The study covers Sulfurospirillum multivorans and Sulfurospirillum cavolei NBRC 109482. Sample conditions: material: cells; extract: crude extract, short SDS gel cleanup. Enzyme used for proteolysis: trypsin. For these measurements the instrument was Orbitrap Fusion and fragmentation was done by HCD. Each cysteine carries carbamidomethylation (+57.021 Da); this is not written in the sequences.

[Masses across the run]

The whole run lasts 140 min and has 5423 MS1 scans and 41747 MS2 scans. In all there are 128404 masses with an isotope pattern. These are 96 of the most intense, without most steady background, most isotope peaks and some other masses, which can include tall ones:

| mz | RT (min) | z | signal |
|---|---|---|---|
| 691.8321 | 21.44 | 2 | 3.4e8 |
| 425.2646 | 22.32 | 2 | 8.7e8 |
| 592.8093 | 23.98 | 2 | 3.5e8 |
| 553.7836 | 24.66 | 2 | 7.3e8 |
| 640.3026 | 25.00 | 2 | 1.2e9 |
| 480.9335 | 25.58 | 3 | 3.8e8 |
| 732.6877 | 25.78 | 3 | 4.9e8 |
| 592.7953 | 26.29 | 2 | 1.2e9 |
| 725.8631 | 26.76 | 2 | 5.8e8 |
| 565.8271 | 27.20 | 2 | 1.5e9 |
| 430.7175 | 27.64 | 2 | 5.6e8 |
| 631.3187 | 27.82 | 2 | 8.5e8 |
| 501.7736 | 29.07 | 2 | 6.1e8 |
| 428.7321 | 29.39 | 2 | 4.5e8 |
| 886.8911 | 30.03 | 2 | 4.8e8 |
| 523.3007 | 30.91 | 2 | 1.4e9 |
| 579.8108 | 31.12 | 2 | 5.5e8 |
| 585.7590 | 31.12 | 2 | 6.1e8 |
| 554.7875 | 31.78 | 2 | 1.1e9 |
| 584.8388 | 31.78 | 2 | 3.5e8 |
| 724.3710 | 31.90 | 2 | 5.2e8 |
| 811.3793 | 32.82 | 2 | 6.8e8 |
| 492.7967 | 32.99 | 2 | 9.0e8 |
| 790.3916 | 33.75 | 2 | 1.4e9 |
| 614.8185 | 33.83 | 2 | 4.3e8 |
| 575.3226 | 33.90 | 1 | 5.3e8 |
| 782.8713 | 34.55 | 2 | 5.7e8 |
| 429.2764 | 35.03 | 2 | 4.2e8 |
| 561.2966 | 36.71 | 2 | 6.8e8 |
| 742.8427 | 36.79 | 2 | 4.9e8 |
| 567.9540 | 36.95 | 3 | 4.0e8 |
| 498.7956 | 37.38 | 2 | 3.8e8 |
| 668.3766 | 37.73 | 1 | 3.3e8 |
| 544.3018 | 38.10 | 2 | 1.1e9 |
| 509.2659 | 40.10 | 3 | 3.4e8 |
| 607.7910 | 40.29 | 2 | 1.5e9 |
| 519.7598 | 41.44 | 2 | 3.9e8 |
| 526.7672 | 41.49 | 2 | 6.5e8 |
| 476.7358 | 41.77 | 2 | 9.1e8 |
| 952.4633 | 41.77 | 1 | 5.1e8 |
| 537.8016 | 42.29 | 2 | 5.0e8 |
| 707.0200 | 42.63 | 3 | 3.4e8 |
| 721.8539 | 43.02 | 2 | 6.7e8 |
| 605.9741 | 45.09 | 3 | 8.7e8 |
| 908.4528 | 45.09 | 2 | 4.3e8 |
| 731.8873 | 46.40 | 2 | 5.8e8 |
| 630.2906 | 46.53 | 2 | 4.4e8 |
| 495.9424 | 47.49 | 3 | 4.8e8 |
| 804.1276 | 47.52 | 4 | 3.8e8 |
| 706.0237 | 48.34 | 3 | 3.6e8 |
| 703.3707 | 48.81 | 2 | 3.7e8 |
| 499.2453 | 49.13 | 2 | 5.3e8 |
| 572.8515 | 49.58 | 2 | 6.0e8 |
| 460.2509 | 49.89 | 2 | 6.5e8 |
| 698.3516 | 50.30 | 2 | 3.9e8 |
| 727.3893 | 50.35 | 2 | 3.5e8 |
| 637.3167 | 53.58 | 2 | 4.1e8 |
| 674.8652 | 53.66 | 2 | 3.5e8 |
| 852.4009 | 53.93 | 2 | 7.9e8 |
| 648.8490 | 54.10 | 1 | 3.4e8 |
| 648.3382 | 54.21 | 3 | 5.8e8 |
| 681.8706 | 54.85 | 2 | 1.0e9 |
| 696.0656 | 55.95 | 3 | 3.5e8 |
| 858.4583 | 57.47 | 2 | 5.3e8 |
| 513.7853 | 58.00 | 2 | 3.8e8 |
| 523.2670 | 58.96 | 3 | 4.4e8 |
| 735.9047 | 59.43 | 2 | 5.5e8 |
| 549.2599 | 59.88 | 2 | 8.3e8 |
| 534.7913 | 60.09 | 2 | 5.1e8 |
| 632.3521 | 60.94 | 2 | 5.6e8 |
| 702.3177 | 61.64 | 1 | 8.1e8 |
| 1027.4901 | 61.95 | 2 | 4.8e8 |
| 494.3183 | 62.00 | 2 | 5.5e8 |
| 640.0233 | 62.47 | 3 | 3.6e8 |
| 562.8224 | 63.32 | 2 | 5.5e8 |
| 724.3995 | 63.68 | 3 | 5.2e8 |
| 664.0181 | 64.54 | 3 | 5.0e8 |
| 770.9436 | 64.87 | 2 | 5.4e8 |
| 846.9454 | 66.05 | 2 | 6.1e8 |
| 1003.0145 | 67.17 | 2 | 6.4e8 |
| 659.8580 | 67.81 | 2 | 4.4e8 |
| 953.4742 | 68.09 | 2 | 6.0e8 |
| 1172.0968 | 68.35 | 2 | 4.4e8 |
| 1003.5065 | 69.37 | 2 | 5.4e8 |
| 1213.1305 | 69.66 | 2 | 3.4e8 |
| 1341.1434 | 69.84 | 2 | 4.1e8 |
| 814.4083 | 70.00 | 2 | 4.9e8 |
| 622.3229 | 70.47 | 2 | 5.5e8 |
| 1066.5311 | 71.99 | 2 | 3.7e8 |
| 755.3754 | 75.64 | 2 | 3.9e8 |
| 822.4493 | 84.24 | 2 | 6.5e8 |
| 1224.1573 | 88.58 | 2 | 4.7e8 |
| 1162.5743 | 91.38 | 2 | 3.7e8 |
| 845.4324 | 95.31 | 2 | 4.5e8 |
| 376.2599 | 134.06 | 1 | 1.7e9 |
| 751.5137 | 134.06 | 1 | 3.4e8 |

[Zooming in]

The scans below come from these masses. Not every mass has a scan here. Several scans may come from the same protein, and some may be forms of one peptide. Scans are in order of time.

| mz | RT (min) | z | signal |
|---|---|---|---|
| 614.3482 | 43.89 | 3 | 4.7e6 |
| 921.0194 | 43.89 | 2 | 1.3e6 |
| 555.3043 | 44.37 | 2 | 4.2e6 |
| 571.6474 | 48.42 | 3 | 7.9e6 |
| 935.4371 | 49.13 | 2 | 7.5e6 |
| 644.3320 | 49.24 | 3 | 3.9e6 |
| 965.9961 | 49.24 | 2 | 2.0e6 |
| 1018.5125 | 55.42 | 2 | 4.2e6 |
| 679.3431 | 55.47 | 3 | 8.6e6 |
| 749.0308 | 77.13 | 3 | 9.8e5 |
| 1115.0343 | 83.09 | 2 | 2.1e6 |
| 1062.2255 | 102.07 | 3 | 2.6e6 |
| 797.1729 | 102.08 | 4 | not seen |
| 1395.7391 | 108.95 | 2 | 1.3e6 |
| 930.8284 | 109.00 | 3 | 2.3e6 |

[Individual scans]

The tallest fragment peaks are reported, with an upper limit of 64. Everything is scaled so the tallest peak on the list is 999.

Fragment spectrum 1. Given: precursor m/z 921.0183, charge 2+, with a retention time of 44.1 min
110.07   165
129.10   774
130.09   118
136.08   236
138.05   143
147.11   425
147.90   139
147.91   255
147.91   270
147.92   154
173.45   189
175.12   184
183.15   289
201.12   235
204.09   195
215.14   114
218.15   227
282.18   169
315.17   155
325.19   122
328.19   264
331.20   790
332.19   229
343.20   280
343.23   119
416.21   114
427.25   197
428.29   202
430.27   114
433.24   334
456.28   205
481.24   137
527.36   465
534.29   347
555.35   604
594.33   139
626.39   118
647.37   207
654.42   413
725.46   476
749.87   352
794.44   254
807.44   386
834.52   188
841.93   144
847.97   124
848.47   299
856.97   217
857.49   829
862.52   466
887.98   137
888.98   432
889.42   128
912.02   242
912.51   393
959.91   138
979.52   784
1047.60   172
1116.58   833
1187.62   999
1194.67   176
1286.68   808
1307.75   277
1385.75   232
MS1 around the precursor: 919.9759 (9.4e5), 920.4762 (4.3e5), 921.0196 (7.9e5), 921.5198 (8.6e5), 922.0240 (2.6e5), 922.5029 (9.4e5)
Sequence: KVDLVVAHGQFLTTNAK
Est. probability: 99%
Source protein: Molybdopterin oxidoreductase, chain A (SMUL_0274, A0AA86AIZ4)
Assignments: 1187.62 y11, 1116.58 y10, 1286.68 y12, 979.52 y9, 129.10 y1-H2O, 555.35 b5, 725.46 b7, 862.52 b8, 527.36 a5, 147.11 y1, 654.42 b6, 912.51 precursor-NH3++, 807.44 y15++, 534.29 y5, 433.24 y4, 343.20 b3, 1307.75 b12, 328.19 internal-VDL, 794.44 y7, 912.02 precursor-H2O++, 201.12 y2-NH3, 1385.75 y13, 332.19 y3, 218.15 y2, 856.97 y16++, 647.37 y6, 456.28 b4, 428.29 a4, 427.25 internal-VDLV, 834.52 a8, 1194.67 b11, 1047.60 b10, 110.07 imm(H), 315.17 y3-NH3, 847.97 b16++, 325.19 b3-H2O, 130.09 y1-NH3, 416.21 y4-NH3, 215.14 internal-LT

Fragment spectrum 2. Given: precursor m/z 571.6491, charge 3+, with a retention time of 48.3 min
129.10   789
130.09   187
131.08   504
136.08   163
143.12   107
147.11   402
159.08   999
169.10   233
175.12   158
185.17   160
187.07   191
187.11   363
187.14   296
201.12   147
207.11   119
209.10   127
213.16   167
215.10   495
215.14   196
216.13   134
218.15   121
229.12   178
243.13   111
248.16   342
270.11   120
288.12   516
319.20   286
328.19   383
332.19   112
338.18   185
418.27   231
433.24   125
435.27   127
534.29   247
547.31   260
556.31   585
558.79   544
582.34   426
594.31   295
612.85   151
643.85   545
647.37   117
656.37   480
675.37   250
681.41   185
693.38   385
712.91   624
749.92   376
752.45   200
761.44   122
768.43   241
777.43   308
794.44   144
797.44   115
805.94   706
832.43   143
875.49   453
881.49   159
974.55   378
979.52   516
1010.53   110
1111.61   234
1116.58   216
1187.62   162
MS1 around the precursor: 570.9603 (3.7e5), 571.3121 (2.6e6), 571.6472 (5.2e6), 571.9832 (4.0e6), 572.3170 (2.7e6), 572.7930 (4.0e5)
Compared with scan 1, this peptide measures about 128.10 Da lighter. The peaks in common include that scan's y3, y4, y5, y6, y7, y9, y10 and y11. Moved by the same mass: scan 1's b3 to 215.10 (b2 here), b4 to 328.19 (b3 here).
Sequence: VDLVVAHGQFLTTNAK
Est. probability: 99%
Source protein: Molybdopterin oxidoreductase, chain A (SMUL_0274, A0AA86AIZ4)
Assignments: 129.10 y1-H2O, 643.85 y12++, 558.79 y10++, 979.52 y9, 215.10 b2, 147.11 y1, 693.38 y13++, 328.19 b3, 749.92 y14++, 187.11 a2, 594.31 y11++, 534.29 y5, 1116.58 y10, 130.09 y1-NH3, 1187.62 y11, 201.12 y2-NH3, 794.44 y7, 433.24 y4, 218.15 y2, 647.37 y6, 332.19 y3

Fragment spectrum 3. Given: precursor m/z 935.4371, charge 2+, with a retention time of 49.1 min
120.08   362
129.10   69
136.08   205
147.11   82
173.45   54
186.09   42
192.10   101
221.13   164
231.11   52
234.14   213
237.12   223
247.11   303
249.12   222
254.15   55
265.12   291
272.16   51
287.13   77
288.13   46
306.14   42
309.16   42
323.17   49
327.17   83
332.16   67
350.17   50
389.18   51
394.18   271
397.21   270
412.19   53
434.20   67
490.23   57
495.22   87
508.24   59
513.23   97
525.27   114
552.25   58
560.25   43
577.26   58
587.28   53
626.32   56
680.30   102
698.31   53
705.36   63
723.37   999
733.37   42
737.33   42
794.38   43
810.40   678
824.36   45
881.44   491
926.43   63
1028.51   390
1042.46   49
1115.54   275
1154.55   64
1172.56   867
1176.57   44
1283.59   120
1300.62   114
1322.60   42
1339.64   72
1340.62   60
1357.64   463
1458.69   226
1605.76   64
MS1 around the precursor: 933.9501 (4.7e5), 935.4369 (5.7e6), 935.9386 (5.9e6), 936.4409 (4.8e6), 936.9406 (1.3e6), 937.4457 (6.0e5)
Sequence: YTFTGQGSFASPTQYSK
Est. probability: 99%
Source protein: Molybdopterin oxidoreductase, chain A (SMUL_0274, A0AA86AIZ4)
Assignments: 723.37 y6, 1172.56 y11, 810.40 y7, 881.44 y8, 1357.64 y13, 1028.51 y9, 120.08 imm(F), 247.11 b2-H2O, 265.12 b2, 1115.54 y10, 394.18 b3-H2O, 397.21 y3, 1458.69 y14, 237.12 a2, 249.12 internal-TF, 234.14 y2, 136.08 imm(Y), 221.13 internal-TF-CO, 1283.59 y12-NH3, 1300.62 y12, 525.27 y4, 680.30 b6-H2O, 513.23 b4, 495.22 b4-H2O, 327.17 internal-PTQ, 147.11 y1, 287.13 internal-TGQ, 1339.64 y13-H2O, 129.10 y1-H2O, 332.16 internal-TFT-H2O, 434.20 internal-FTGQ, 1605.76 y15, 1154.55 y11-H2O, 705.36 y6-H2O, 926.43 precursor-H2O++, 1340.62 y13-NH3, 508.24 y4-NH3, 577.26 internal-PTQYS, 552.25 b5-H2O, 490.23 internal-PTQY, 626.32 y5, 698.31 b6, 412.19 b3, 231.11 internal-TF-H2O, 350.17 internal-TFT, 1042.46 b10-H2O, 288.13 internal-FTG-H2O, 824.36 b8-H2O, 794.38 y15-H2O++, 737.33 b7-H2O, 309.16 internal-PTQ-H2O, 306.14 internal-FTG, 186.09 internal-GQ

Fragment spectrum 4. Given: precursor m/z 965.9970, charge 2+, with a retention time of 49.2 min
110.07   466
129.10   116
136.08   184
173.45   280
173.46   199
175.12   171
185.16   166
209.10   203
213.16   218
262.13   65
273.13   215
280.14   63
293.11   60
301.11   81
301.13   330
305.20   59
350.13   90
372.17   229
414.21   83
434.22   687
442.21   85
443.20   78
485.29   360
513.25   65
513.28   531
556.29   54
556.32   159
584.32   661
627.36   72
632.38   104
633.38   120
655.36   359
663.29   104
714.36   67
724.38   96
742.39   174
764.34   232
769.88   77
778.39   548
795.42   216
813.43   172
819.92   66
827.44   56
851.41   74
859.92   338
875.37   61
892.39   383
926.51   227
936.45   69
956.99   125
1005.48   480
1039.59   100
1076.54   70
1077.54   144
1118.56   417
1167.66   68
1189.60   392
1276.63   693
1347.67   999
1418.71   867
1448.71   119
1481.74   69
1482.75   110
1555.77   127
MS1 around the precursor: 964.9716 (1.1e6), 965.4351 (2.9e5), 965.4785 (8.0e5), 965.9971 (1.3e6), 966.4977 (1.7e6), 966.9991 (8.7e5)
Sequence: VIYHAASALLQTNDGMAR
Est. probability: 99%
Source protein: Molybdopterin oxidoreductase, chain A (SMUL_0274, A0AA86AIZ4)
Assignments: 1347.67 y13, 1418.71 y14, 1276.63 y12, 434.22 y4, 584.32 b5, 778.39 y15++, 513.28 b4, 1005.48 y9, 110.07 imm(H), 1118.56 y10, 1189.60 y11, 892.39 y8, 485.29 a4, 655.36 b6, 859.92 y16++, 301.13 internal-YH, 764.34 y7, 372.17 internal-YHA, 926.51 b9, 213.16 b2, 795.42 b8-H2O, 273.13 internal-YH-CO, 209.10 internal-HA, 136.08 imm(Y), 742.39 b7, 813.43 b8, 175.12 y1, 185.16 a2, 556.32 a5, 1555.77 y15, 956.99 precursor-H2O++, 663.29 y6, 1039.59 b10, 724.38 b7-H2O, 414.21 internal-IYH, 443.20 internal-YHAA, 769.88 y15-NH3++, 851.41 y16-NH3++, 627.36 a6, 1167.66 b11, 280.14 internal-HAA, 875.37 y8-NH3

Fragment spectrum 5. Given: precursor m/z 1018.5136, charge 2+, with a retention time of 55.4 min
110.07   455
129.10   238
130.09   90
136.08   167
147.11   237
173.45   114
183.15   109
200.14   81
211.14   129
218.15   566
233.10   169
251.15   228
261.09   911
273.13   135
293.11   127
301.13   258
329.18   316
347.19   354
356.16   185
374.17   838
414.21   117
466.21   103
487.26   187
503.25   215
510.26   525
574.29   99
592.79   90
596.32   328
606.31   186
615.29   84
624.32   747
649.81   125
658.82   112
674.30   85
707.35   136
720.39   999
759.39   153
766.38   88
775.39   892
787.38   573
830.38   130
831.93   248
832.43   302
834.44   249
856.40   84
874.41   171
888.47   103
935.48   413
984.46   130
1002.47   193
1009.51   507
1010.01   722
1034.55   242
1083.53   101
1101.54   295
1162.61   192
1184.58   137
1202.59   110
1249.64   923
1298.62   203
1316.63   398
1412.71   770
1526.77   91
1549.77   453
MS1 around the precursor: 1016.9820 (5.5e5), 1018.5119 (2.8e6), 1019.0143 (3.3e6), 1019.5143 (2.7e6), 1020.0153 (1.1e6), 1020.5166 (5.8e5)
Sequence: EMIIHYSQVTNPLYEAK
Est. probability: 99%
Source protein: Molybdopterin oxidoreductase, chain A (SMUL_0274, A0AA86AIZ4)
Assignments: 720.39 y6, 1249.64 y11, 261.09 b2, 775.39 y13++, 374.17 b3, 1412.71 y12, 624.32 b5, 1010.01 precursor-NH3++, 787.38 b6, 218.15 y2, 510.26 y4, 1009.51 precursor-H2O++, 110.07 imm(H), 1549.77 y13, 935.48 y8, 1316.63 b11, 347.19 y3, 596.32 a5, 329.18 y3-H2O, 832.43 y14++ isotope, 1101.54 b9, 301.13 internal-HY, 834.44 y7, 831.93 y14++, 1034.55 y9, 129.10 y1-H2O, 147.11 y1, 251.15 internal-IH, 503.25 internal-PLYE, 1298.62 b11-H2O, 1002.47 b8, 1162.61 y10, 487.26 b4, 606.31 b5-H2O, 356.16 b3-H2O, 874.41 b7, 233.10 a2, 136.08 imm(Y), 759.39 a6, 1184.58 b10-H2O, 707.35 b12++, 273.13 internal-HY-CO, 984.46 b8-H2O, 211.14 internal-PL, 293.11 internal-YE, 649.81 b11-H2O++, 414.21 internal-IHY, 658.82 b11++, 1202.59 b10, 183.15 internal-PL-CO, 888.47 y15++, 1083.53 b9-H2O, 574.29 internal-PLYEA, 1526.77 b13, 592.79 b10-H2O++, 130.09 y1-NH3, 766.38 y13-H2O++, 856.40 b7-H2O, 200.14 y2-H2O

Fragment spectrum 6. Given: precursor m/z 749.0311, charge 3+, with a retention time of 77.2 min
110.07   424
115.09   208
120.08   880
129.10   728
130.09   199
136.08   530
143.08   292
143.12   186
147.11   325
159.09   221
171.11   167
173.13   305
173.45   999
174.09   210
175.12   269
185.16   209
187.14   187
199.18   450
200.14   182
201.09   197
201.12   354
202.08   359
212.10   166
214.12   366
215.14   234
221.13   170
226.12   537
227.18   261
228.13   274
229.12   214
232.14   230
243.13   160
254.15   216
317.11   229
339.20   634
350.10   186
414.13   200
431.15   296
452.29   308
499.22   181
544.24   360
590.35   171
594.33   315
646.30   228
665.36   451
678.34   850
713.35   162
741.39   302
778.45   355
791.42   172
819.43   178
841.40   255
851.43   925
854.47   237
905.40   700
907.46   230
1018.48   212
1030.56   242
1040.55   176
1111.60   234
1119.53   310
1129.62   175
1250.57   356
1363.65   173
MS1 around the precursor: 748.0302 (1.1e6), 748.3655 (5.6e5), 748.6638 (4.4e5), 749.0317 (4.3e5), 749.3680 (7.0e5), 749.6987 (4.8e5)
Sequence: NSDNLPQLIMTIGAMTGHM(ox)GK
Est. probability: 90%
Runners-up: NSDNLPQLIMTIGAM(ox)TGHMGK (10%)
Source protein: Molybdopterin oxidoreductase, chain A (SMUL_0274, A0AA86AIZ4)
Assignments, assuming the first: 851.43 y16++, 129.10 y1-H2O, 905.40 y9, 339.20 internal-LPQ, 110.07 imm(H), 544.24 b5, 202.08 b2, 1250.57 y12, 147.11 y1, 1119.53 y11, 452.29 internal-LPQL, 431.15 b4, 841.40 y9-CH4SO, 317.11 b3, 646.30 y6, 1018.48 y10, 174.09 a2, 414.13 b4-NH3, 130.09 y1-NH3, 819.43 y16-CH4SO++, 1363.65 y13

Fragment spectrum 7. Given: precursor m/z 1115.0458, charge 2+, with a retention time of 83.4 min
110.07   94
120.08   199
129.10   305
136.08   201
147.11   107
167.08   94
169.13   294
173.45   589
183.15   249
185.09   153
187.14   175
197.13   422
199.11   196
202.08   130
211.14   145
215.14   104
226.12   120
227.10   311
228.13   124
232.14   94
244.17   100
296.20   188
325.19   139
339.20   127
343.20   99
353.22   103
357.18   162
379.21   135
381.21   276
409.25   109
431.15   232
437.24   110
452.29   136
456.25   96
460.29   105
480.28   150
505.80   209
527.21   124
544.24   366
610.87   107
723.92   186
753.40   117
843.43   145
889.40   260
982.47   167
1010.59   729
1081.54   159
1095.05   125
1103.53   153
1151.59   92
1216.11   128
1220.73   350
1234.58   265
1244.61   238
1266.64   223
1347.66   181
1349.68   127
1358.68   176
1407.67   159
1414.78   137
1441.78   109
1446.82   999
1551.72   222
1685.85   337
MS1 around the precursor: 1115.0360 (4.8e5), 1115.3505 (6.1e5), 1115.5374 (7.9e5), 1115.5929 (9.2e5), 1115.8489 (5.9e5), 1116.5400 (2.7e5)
Relative to scan 6, the neutral mass is about 15.99 Da lighter. Recurring here: scan 6's b2, b4, b5 and y1. Moved by the same mass, divided by the ion's charge: that scan's y9 to 889.40, y11 to 1103.53, y12 to 1234.58, y13 to 1347.66, y16++ to 843.43.
Sequence: NSDNLPQLIMTIGAMTGHMGK
Est. probability: 90%
Source protein: Molybdopterin oxidoreductase, chain A (SMUL_0274, A0AA86AIZ4)
Assignments: 544.24 b5, 1685.85 y16, 129.10 y1-H2O, 1234.58 y12, 889.40 y9, 431.15 b4, 1347.66 y13, 1103.53 y11, 843.43 y16++, 202.08 b2, 527.21 b5-NH3, 147.11 y1, 110.07 imm(H)
Another precursor seems to contribute: TLQSTFGSYYVNDFNLFGR (2+, m/z 1115.03): 215.14 b2, 232.14 y2, 343.20 b3, 379.21 y3, 753.40 y6, 982.47 y8, 1081.54 y9, 1244.61 y10, 1407.67 y11, 1551.72 y13

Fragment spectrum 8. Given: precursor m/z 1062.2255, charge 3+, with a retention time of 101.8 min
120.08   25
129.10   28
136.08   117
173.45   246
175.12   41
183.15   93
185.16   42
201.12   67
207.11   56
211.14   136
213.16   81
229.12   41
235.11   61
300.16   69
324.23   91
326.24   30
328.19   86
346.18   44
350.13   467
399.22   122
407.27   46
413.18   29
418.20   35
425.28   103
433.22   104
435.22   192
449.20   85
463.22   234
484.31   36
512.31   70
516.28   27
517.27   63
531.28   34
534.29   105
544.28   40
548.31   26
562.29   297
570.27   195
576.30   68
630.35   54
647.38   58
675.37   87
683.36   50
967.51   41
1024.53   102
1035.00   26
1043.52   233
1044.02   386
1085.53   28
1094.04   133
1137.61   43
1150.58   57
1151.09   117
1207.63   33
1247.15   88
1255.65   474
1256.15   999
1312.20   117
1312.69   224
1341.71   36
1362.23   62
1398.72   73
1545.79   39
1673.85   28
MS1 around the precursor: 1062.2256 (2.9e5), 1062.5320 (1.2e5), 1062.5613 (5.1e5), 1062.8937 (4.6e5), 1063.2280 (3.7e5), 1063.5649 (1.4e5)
Sequence: YADIVLPIITPWEQFGGFLGGNLIHSGNR
Est. probability: 99%
Source protein: Molybdopterin oxidoreductase, chain A (SMUL_0274, A0AA86AIZ4)
Assignments: 1256.15 y23++ isotope, 1255.65 y23++, 350.13 b3, 1044.02 y19++ isotope, 562.29 b5, 463.22 b4, 1043.52 y19++, 1312.69 y24++ isotope, 570.27 y5, 435.22 a4, 211.14 internal-LP, 1094.04 y20++, 399.22 internal-ADIV, 136.08 imm(Y), 1312.20 y24++, 1151.09 y21++ isotope, 534.29 a5, 433.22 y4, 425.28 internal-PIIT, 1024.53 y10, 183.15 internal-LP-CO, 324.23 internal-LPI, 1247.15 y23-NH3++, 675.37 b6, 328.19 internal-DIV, 213.16 internal-IV, 1398.72 y14, 300.16 internal-ADI, 201.12 internal-DI-CO, 235.11 b2, 647.38 a6, 1150.58 y21++, 207.11 a2, 683.36 y6, 346.18 y3, 1137.61 y11, 185.16 internal-IV-CO, 229.12 internal-DI, 967.51 y9, 175.12 y1, 544.28 b5-H2O, 1545.79 y15, 1341.71 y13, 326.24 internal-IVL, 413.18 internal-PWE, 1085.53 y20-NH3++, 1673.85 y16, 1035.00 y19-NH3++, 120.08 imm(F)

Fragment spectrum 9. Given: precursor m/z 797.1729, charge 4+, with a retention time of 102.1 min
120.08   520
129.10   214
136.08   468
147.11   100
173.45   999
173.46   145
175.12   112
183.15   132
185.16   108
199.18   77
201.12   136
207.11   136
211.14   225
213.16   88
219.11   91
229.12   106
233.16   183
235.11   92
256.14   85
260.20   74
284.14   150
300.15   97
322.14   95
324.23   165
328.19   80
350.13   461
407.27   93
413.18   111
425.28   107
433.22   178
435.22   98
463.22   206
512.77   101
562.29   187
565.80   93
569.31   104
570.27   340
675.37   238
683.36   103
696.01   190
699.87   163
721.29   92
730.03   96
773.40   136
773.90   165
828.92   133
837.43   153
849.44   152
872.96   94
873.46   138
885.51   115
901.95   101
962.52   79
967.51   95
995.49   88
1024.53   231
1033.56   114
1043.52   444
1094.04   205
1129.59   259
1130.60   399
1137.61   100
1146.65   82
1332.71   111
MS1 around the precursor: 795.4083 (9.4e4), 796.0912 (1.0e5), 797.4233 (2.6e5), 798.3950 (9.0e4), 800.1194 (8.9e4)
Sequence: YADIVLPIITPWEQFGGFLGGNLIHSGNR at M+1
Est. probability: 99%
Source protein: Molybdopterin oxidoreductase, chain A (SMUL_0274, A0AA86AIZ4)
Assignments: 120.08 imm(F), 136.08 imm(Y), 350.13 b3, 1043.52 y19++, 570.27 y5, 675.37 b6, 1024.53 y10, 211.14 internal-LP, 463.22 b4, 1094.04 y20++, 696.01 y19+++, 562.29 b5, 433.22 y4, 324.23 internal-LPI, 773.90 y15++ isotope, 699.87 y14++, 837.43 y16++, 284.14 internal-PW, 207.11 a2, 201.12 internal-DI-CO, 773.40 y15++, 828.92 y16-NH3++, 183.15 internal-LP-CO, 885.51 b8, 175.12 y1, 413.18 internal-PWE, 185.16 internal-IV-CO, 425.28 internal-PIIT, 229.12 internal-DI, 569.31 y11++, 683.36 y6, 512.77 y10++, 901.95 y17++, 1137.61 y11, 435.22 a4, 300.15 internal-ADI, 322.14 a3, 967.51 y9, 235.11 b2, 213.16 internal-IV, 256.14 internal-PW-CO, 328.19 internal-DIV

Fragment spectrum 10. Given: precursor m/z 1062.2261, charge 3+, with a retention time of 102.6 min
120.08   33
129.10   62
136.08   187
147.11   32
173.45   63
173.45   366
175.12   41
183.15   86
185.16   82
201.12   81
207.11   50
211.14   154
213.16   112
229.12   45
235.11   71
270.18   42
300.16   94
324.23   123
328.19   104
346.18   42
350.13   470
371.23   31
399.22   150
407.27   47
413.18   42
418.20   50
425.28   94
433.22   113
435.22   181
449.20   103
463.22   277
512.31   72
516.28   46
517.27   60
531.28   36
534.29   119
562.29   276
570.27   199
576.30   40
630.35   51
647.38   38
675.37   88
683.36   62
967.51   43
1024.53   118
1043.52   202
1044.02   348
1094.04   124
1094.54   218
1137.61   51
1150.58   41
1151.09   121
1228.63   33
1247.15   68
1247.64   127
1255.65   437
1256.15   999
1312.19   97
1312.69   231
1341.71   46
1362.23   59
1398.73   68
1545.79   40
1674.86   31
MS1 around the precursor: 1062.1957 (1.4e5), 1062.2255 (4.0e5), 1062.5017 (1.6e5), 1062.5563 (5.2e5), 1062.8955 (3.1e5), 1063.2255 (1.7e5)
The same precursor as scan 8. Shared peaks include that scan's y13, y14, y15, y19++, y20++, y21++, y23++ and y24++.
Sequence: YADIVLPIITPWEQFGGFLGGNLIHSGNR
Est. probability: 99%
Source protein: Molybdopterin oxidoreductase, chain A (SMUL_0274, A0AA86AIZ4)
Assignments: 1256.15 y23++ isotope, 350.13 b3, 1255.65 y23++, 1044.02 y19++ isotope, 463.22 b4, 562.29 b5, 1312.69 y24++ isotope, 1094.54 y20++ isotope, 1043.52 y19++, 570.27 y5, 136.08 imm(Y), 435.22 a4, 211.14 internal-LP, 399.22 internal-ADIV, 1247.64 y23-NH3++ isotope, 1094.04 y20++, 324.23 internal-LPI, 534.29 a5, 1024.53 y10, 433.22 y4, 213.16 internal-IV, 328.19 internal-DIV, 1312.19 y24++, 300.16 internal-ADI, 425.28 internal-PIIT, 675.37 b6, 183.15 internal-LP-CO, 185.16 internal-IV-CO, 201.12 internal-DI-CO, 235.11 b2, 1398.73 y14, 1247.15 y23-NH3++, 683.36 y6, 1137.61 y11, 207.11 a2, 1341.71 y13, 229.12 internal-DI, 967.51 y9, 413.18 internal-PWE, 346.18 y3, 175.12 y1, 1150.58 y21++, 1545.79 y15, 647.38 a6, 120.08 imm(F)

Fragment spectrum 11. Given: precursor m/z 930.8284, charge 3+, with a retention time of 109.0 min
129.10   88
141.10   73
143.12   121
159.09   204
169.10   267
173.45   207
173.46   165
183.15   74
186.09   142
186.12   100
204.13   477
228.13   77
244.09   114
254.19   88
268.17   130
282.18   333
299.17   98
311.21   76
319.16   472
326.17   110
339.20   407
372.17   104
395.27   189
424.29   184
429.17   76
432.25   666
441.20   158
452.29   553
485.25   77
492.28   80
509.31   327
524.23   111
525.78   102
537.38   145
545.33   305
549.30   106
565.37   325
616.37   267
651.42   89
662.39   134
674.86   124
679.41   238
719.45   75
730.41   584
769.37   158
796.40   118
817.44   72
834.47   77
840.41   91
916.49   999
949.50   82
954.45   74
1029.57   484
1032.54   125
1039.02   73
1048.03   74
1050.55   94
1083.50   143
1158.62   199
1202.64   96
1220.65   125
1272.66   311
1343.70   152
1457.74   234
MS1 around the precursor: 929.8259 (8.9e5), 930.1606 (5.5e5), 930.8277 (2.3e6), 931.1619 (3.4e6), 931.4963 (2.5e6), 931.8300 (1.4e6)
Sequence: GLPAILNPIDDTINANELWNAILDGK
Est. probability: 99%
Source protein: Molybdopterin oxidoreductase, chain A (SMUL_0274, A0AA86AIZ4)
Assignments: 916.49 y8, 432.25 y4, 730.41 y7, 452.29 b5, 1029.57 y9, 204.13 y2, 319.16 y3, 339.20 b4, 282.18 internal-LPA, 509.31 internal-PAILN, 565.37 b6, 1272.66 y11, 545.33 y5, 616.37 y6, 169.10 internal-PA, 679.41 b7, 1457.74 y13, 159.09 imm(W), 1158.62 y10, 395.27 internal-LPAI, 424.29 a5, 441.20 internal-PIDD, 1343.70 y12, 537.38 a6, 186.09 internal-NA, 662.39 b7-NH3, 268.17 b3, 1220.65 b12, 143.12 a2, 244.09 internal-NE, 326.17 internal-PID, 372.17 internal-WNA, 186.12 y2-H2O, 299.17 internal-INA, 1202.64 b12-H2O, 651.42 a7, 129.10 y1-H2O, 485.25 internal-LWNA, 228.13 internal-LN, 311.21 a4, 429.17 internal-NANE, 1048.03 y19-NH3++, 141.10 internal-PA-CO

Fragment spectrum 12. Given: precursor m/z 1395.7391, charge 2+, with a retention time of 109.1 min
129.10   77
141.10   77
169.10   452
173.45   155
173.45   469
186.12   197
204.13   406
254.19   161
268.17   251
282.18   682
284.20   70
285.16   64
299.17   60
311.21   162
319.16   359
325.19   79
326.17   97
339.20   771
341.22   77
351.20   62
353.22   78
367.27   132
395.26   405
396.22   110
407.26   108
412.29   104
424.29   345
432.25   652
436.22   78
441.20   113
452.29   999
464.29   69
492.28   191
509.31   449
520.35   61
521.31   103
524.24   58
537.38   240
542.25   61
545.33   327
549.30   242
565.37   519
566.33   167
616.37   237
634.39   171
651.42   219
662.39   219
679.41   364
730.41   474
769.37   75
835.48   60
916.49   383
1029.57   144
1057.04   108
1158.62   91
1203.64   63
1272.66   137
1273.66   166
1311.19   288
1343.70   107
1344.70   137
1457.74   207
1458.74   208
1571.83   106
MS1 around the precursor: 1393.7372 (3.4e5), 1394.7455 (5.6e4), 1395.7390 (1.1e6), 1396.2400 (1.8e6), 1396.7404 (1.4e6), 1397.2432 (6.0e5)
The same neutral mass as scan 11, at another charge and at about the same time. Shared peaks include that scan's y6, y7, y8, y9, y10, y11, y12 and y13.
Sequence: GLPAILNPIDDTINANELWNAILDGK
Est. probability: 99%
Source protein: Molybdopterin oxidoreductase, chain A (SMUL_0274, A0AA86AIZ4)
Assignments: 452.29 b5, 339.20 b4, 282.18 internal-LPA, 432.25 y4, 565.37 b6, 730.41 y7, 169.10 internal-PA, 509.31 internal-PAILN, 204.13 y2, 395.26 internal-LPAI, 916.49 y8, 679.41 b7, 319.16 y3, 424.29 a5, 545.33 y5, 268.17 b3, 537.38 a6, 616.37 y6, 651.42 a7, 662.39 b7-NH3, 1458.74 y13 isotope, 1457.74 y13, 186.12 y2-H2O, 1273.66 y11 isotope, 311.21 a4, 1029.57 y9, 1272.66 y11, 1344.70 y12 isotope, 441.20 internal-PIDD, 1343.70 y12, 326.17 internal-PID, 1158.62 y10, 325.19 internal-LNP, 129.10 y1-H2O, 341.22 internal-ILN, 141.10 internal-PA-CO, 542.25 internal-PIDDT, 299.17 internal-INA

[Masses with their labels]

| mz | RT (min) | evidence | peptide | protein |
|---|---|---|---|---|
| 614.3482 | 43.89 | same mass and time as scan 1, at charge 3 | KVDLVVAHGQFLTTNAK | Molybdopterin oxidoreductase, chain A (A0AA86AIZ4) |
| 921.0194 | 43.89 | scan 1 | KVDLVVAHGQFLTTNAK | Molybdopterin oxidoreductase, chain A (A0AA86AIZ4) |
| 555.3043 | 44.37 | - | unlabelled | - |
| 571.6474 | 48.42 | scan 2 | VDLVVAHGQFLTTNAK | Molybdopterin oxidoreductase, chain A (A0AA86AIZ4) |
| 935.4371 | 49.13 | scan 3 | YTFTGQGSFASPTQYSK | Molybdopterin oxidoreductase, chain A (A0AA86AIZ4) |
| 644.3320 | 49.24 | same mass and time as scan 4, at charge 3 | VIYHAASALLQTNDGMAR | Molybdopterin oxidoreductase, chain A (A0AA86AIZ4) |
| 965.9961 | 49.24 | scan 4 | VIYHAASALLQTNDGMAR | Molybdopterin oxidoreductase, chain A (A0AA86AIZ4) |
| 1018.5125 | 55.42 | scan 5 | EMIIHYSQVTNPLYEAK | Molybdopterin oxidoreductase, chain A (A0AA86AIZ4) |
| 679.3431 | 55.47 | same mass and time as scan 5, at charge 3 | EMIIHYSQVTNPLYEAK | Molybdopterin oxidoreductase, chain A (A0AA86AIZ4) |
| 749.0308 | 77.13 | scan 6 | NSDNLPQLIMTIGAMTGHM(ox)GK (site uncertain) | Molybdopterin oxidoreductase, chain A (A0AA86AIZ4) |
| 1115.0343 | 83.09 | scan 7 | NSDNLPQLIMTIGAMTGHMGK | Molybdopterin oxidoreductase, chain A (A0AA86AIZ4) |
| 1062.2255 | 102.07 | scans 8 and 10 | YADIVLPIITPWEQFGGFLGGNLIHSGNR | Molybdopterin oxidoreductase, chain A (A0AA86AIZ4) |
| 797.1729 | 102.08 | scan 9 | YADIVLPIITPWEQFGGFLGGNLIHSGNR at M+1 | Molybdopterin oxidoreductase, chain A (A0AA86AIZ4) |
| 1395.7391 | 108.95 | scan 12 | GLPAILNPIDDTINANELWNAILDGK | Molybdopterin oxidoreductase, chain A (A0AA86AIZ4) |
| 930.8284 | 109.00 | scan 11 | GLPAILNPIDDTINANELWNAILDGK | Molybdopterin oxidoreductase, chain A (A0AA86AIZ4) |

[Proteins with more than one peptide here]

- Scans 1, 2, 3, 4, 5, 6, 7, 8, 9, 10, 11 and 12: 8 peptides of Molybdopterin oxidoreductase, chain A (SMUL_0274, A0AA86AIZ4). These scans cover residues 396-416, 443-485, 495-512 and 519-581 of its 881 residues.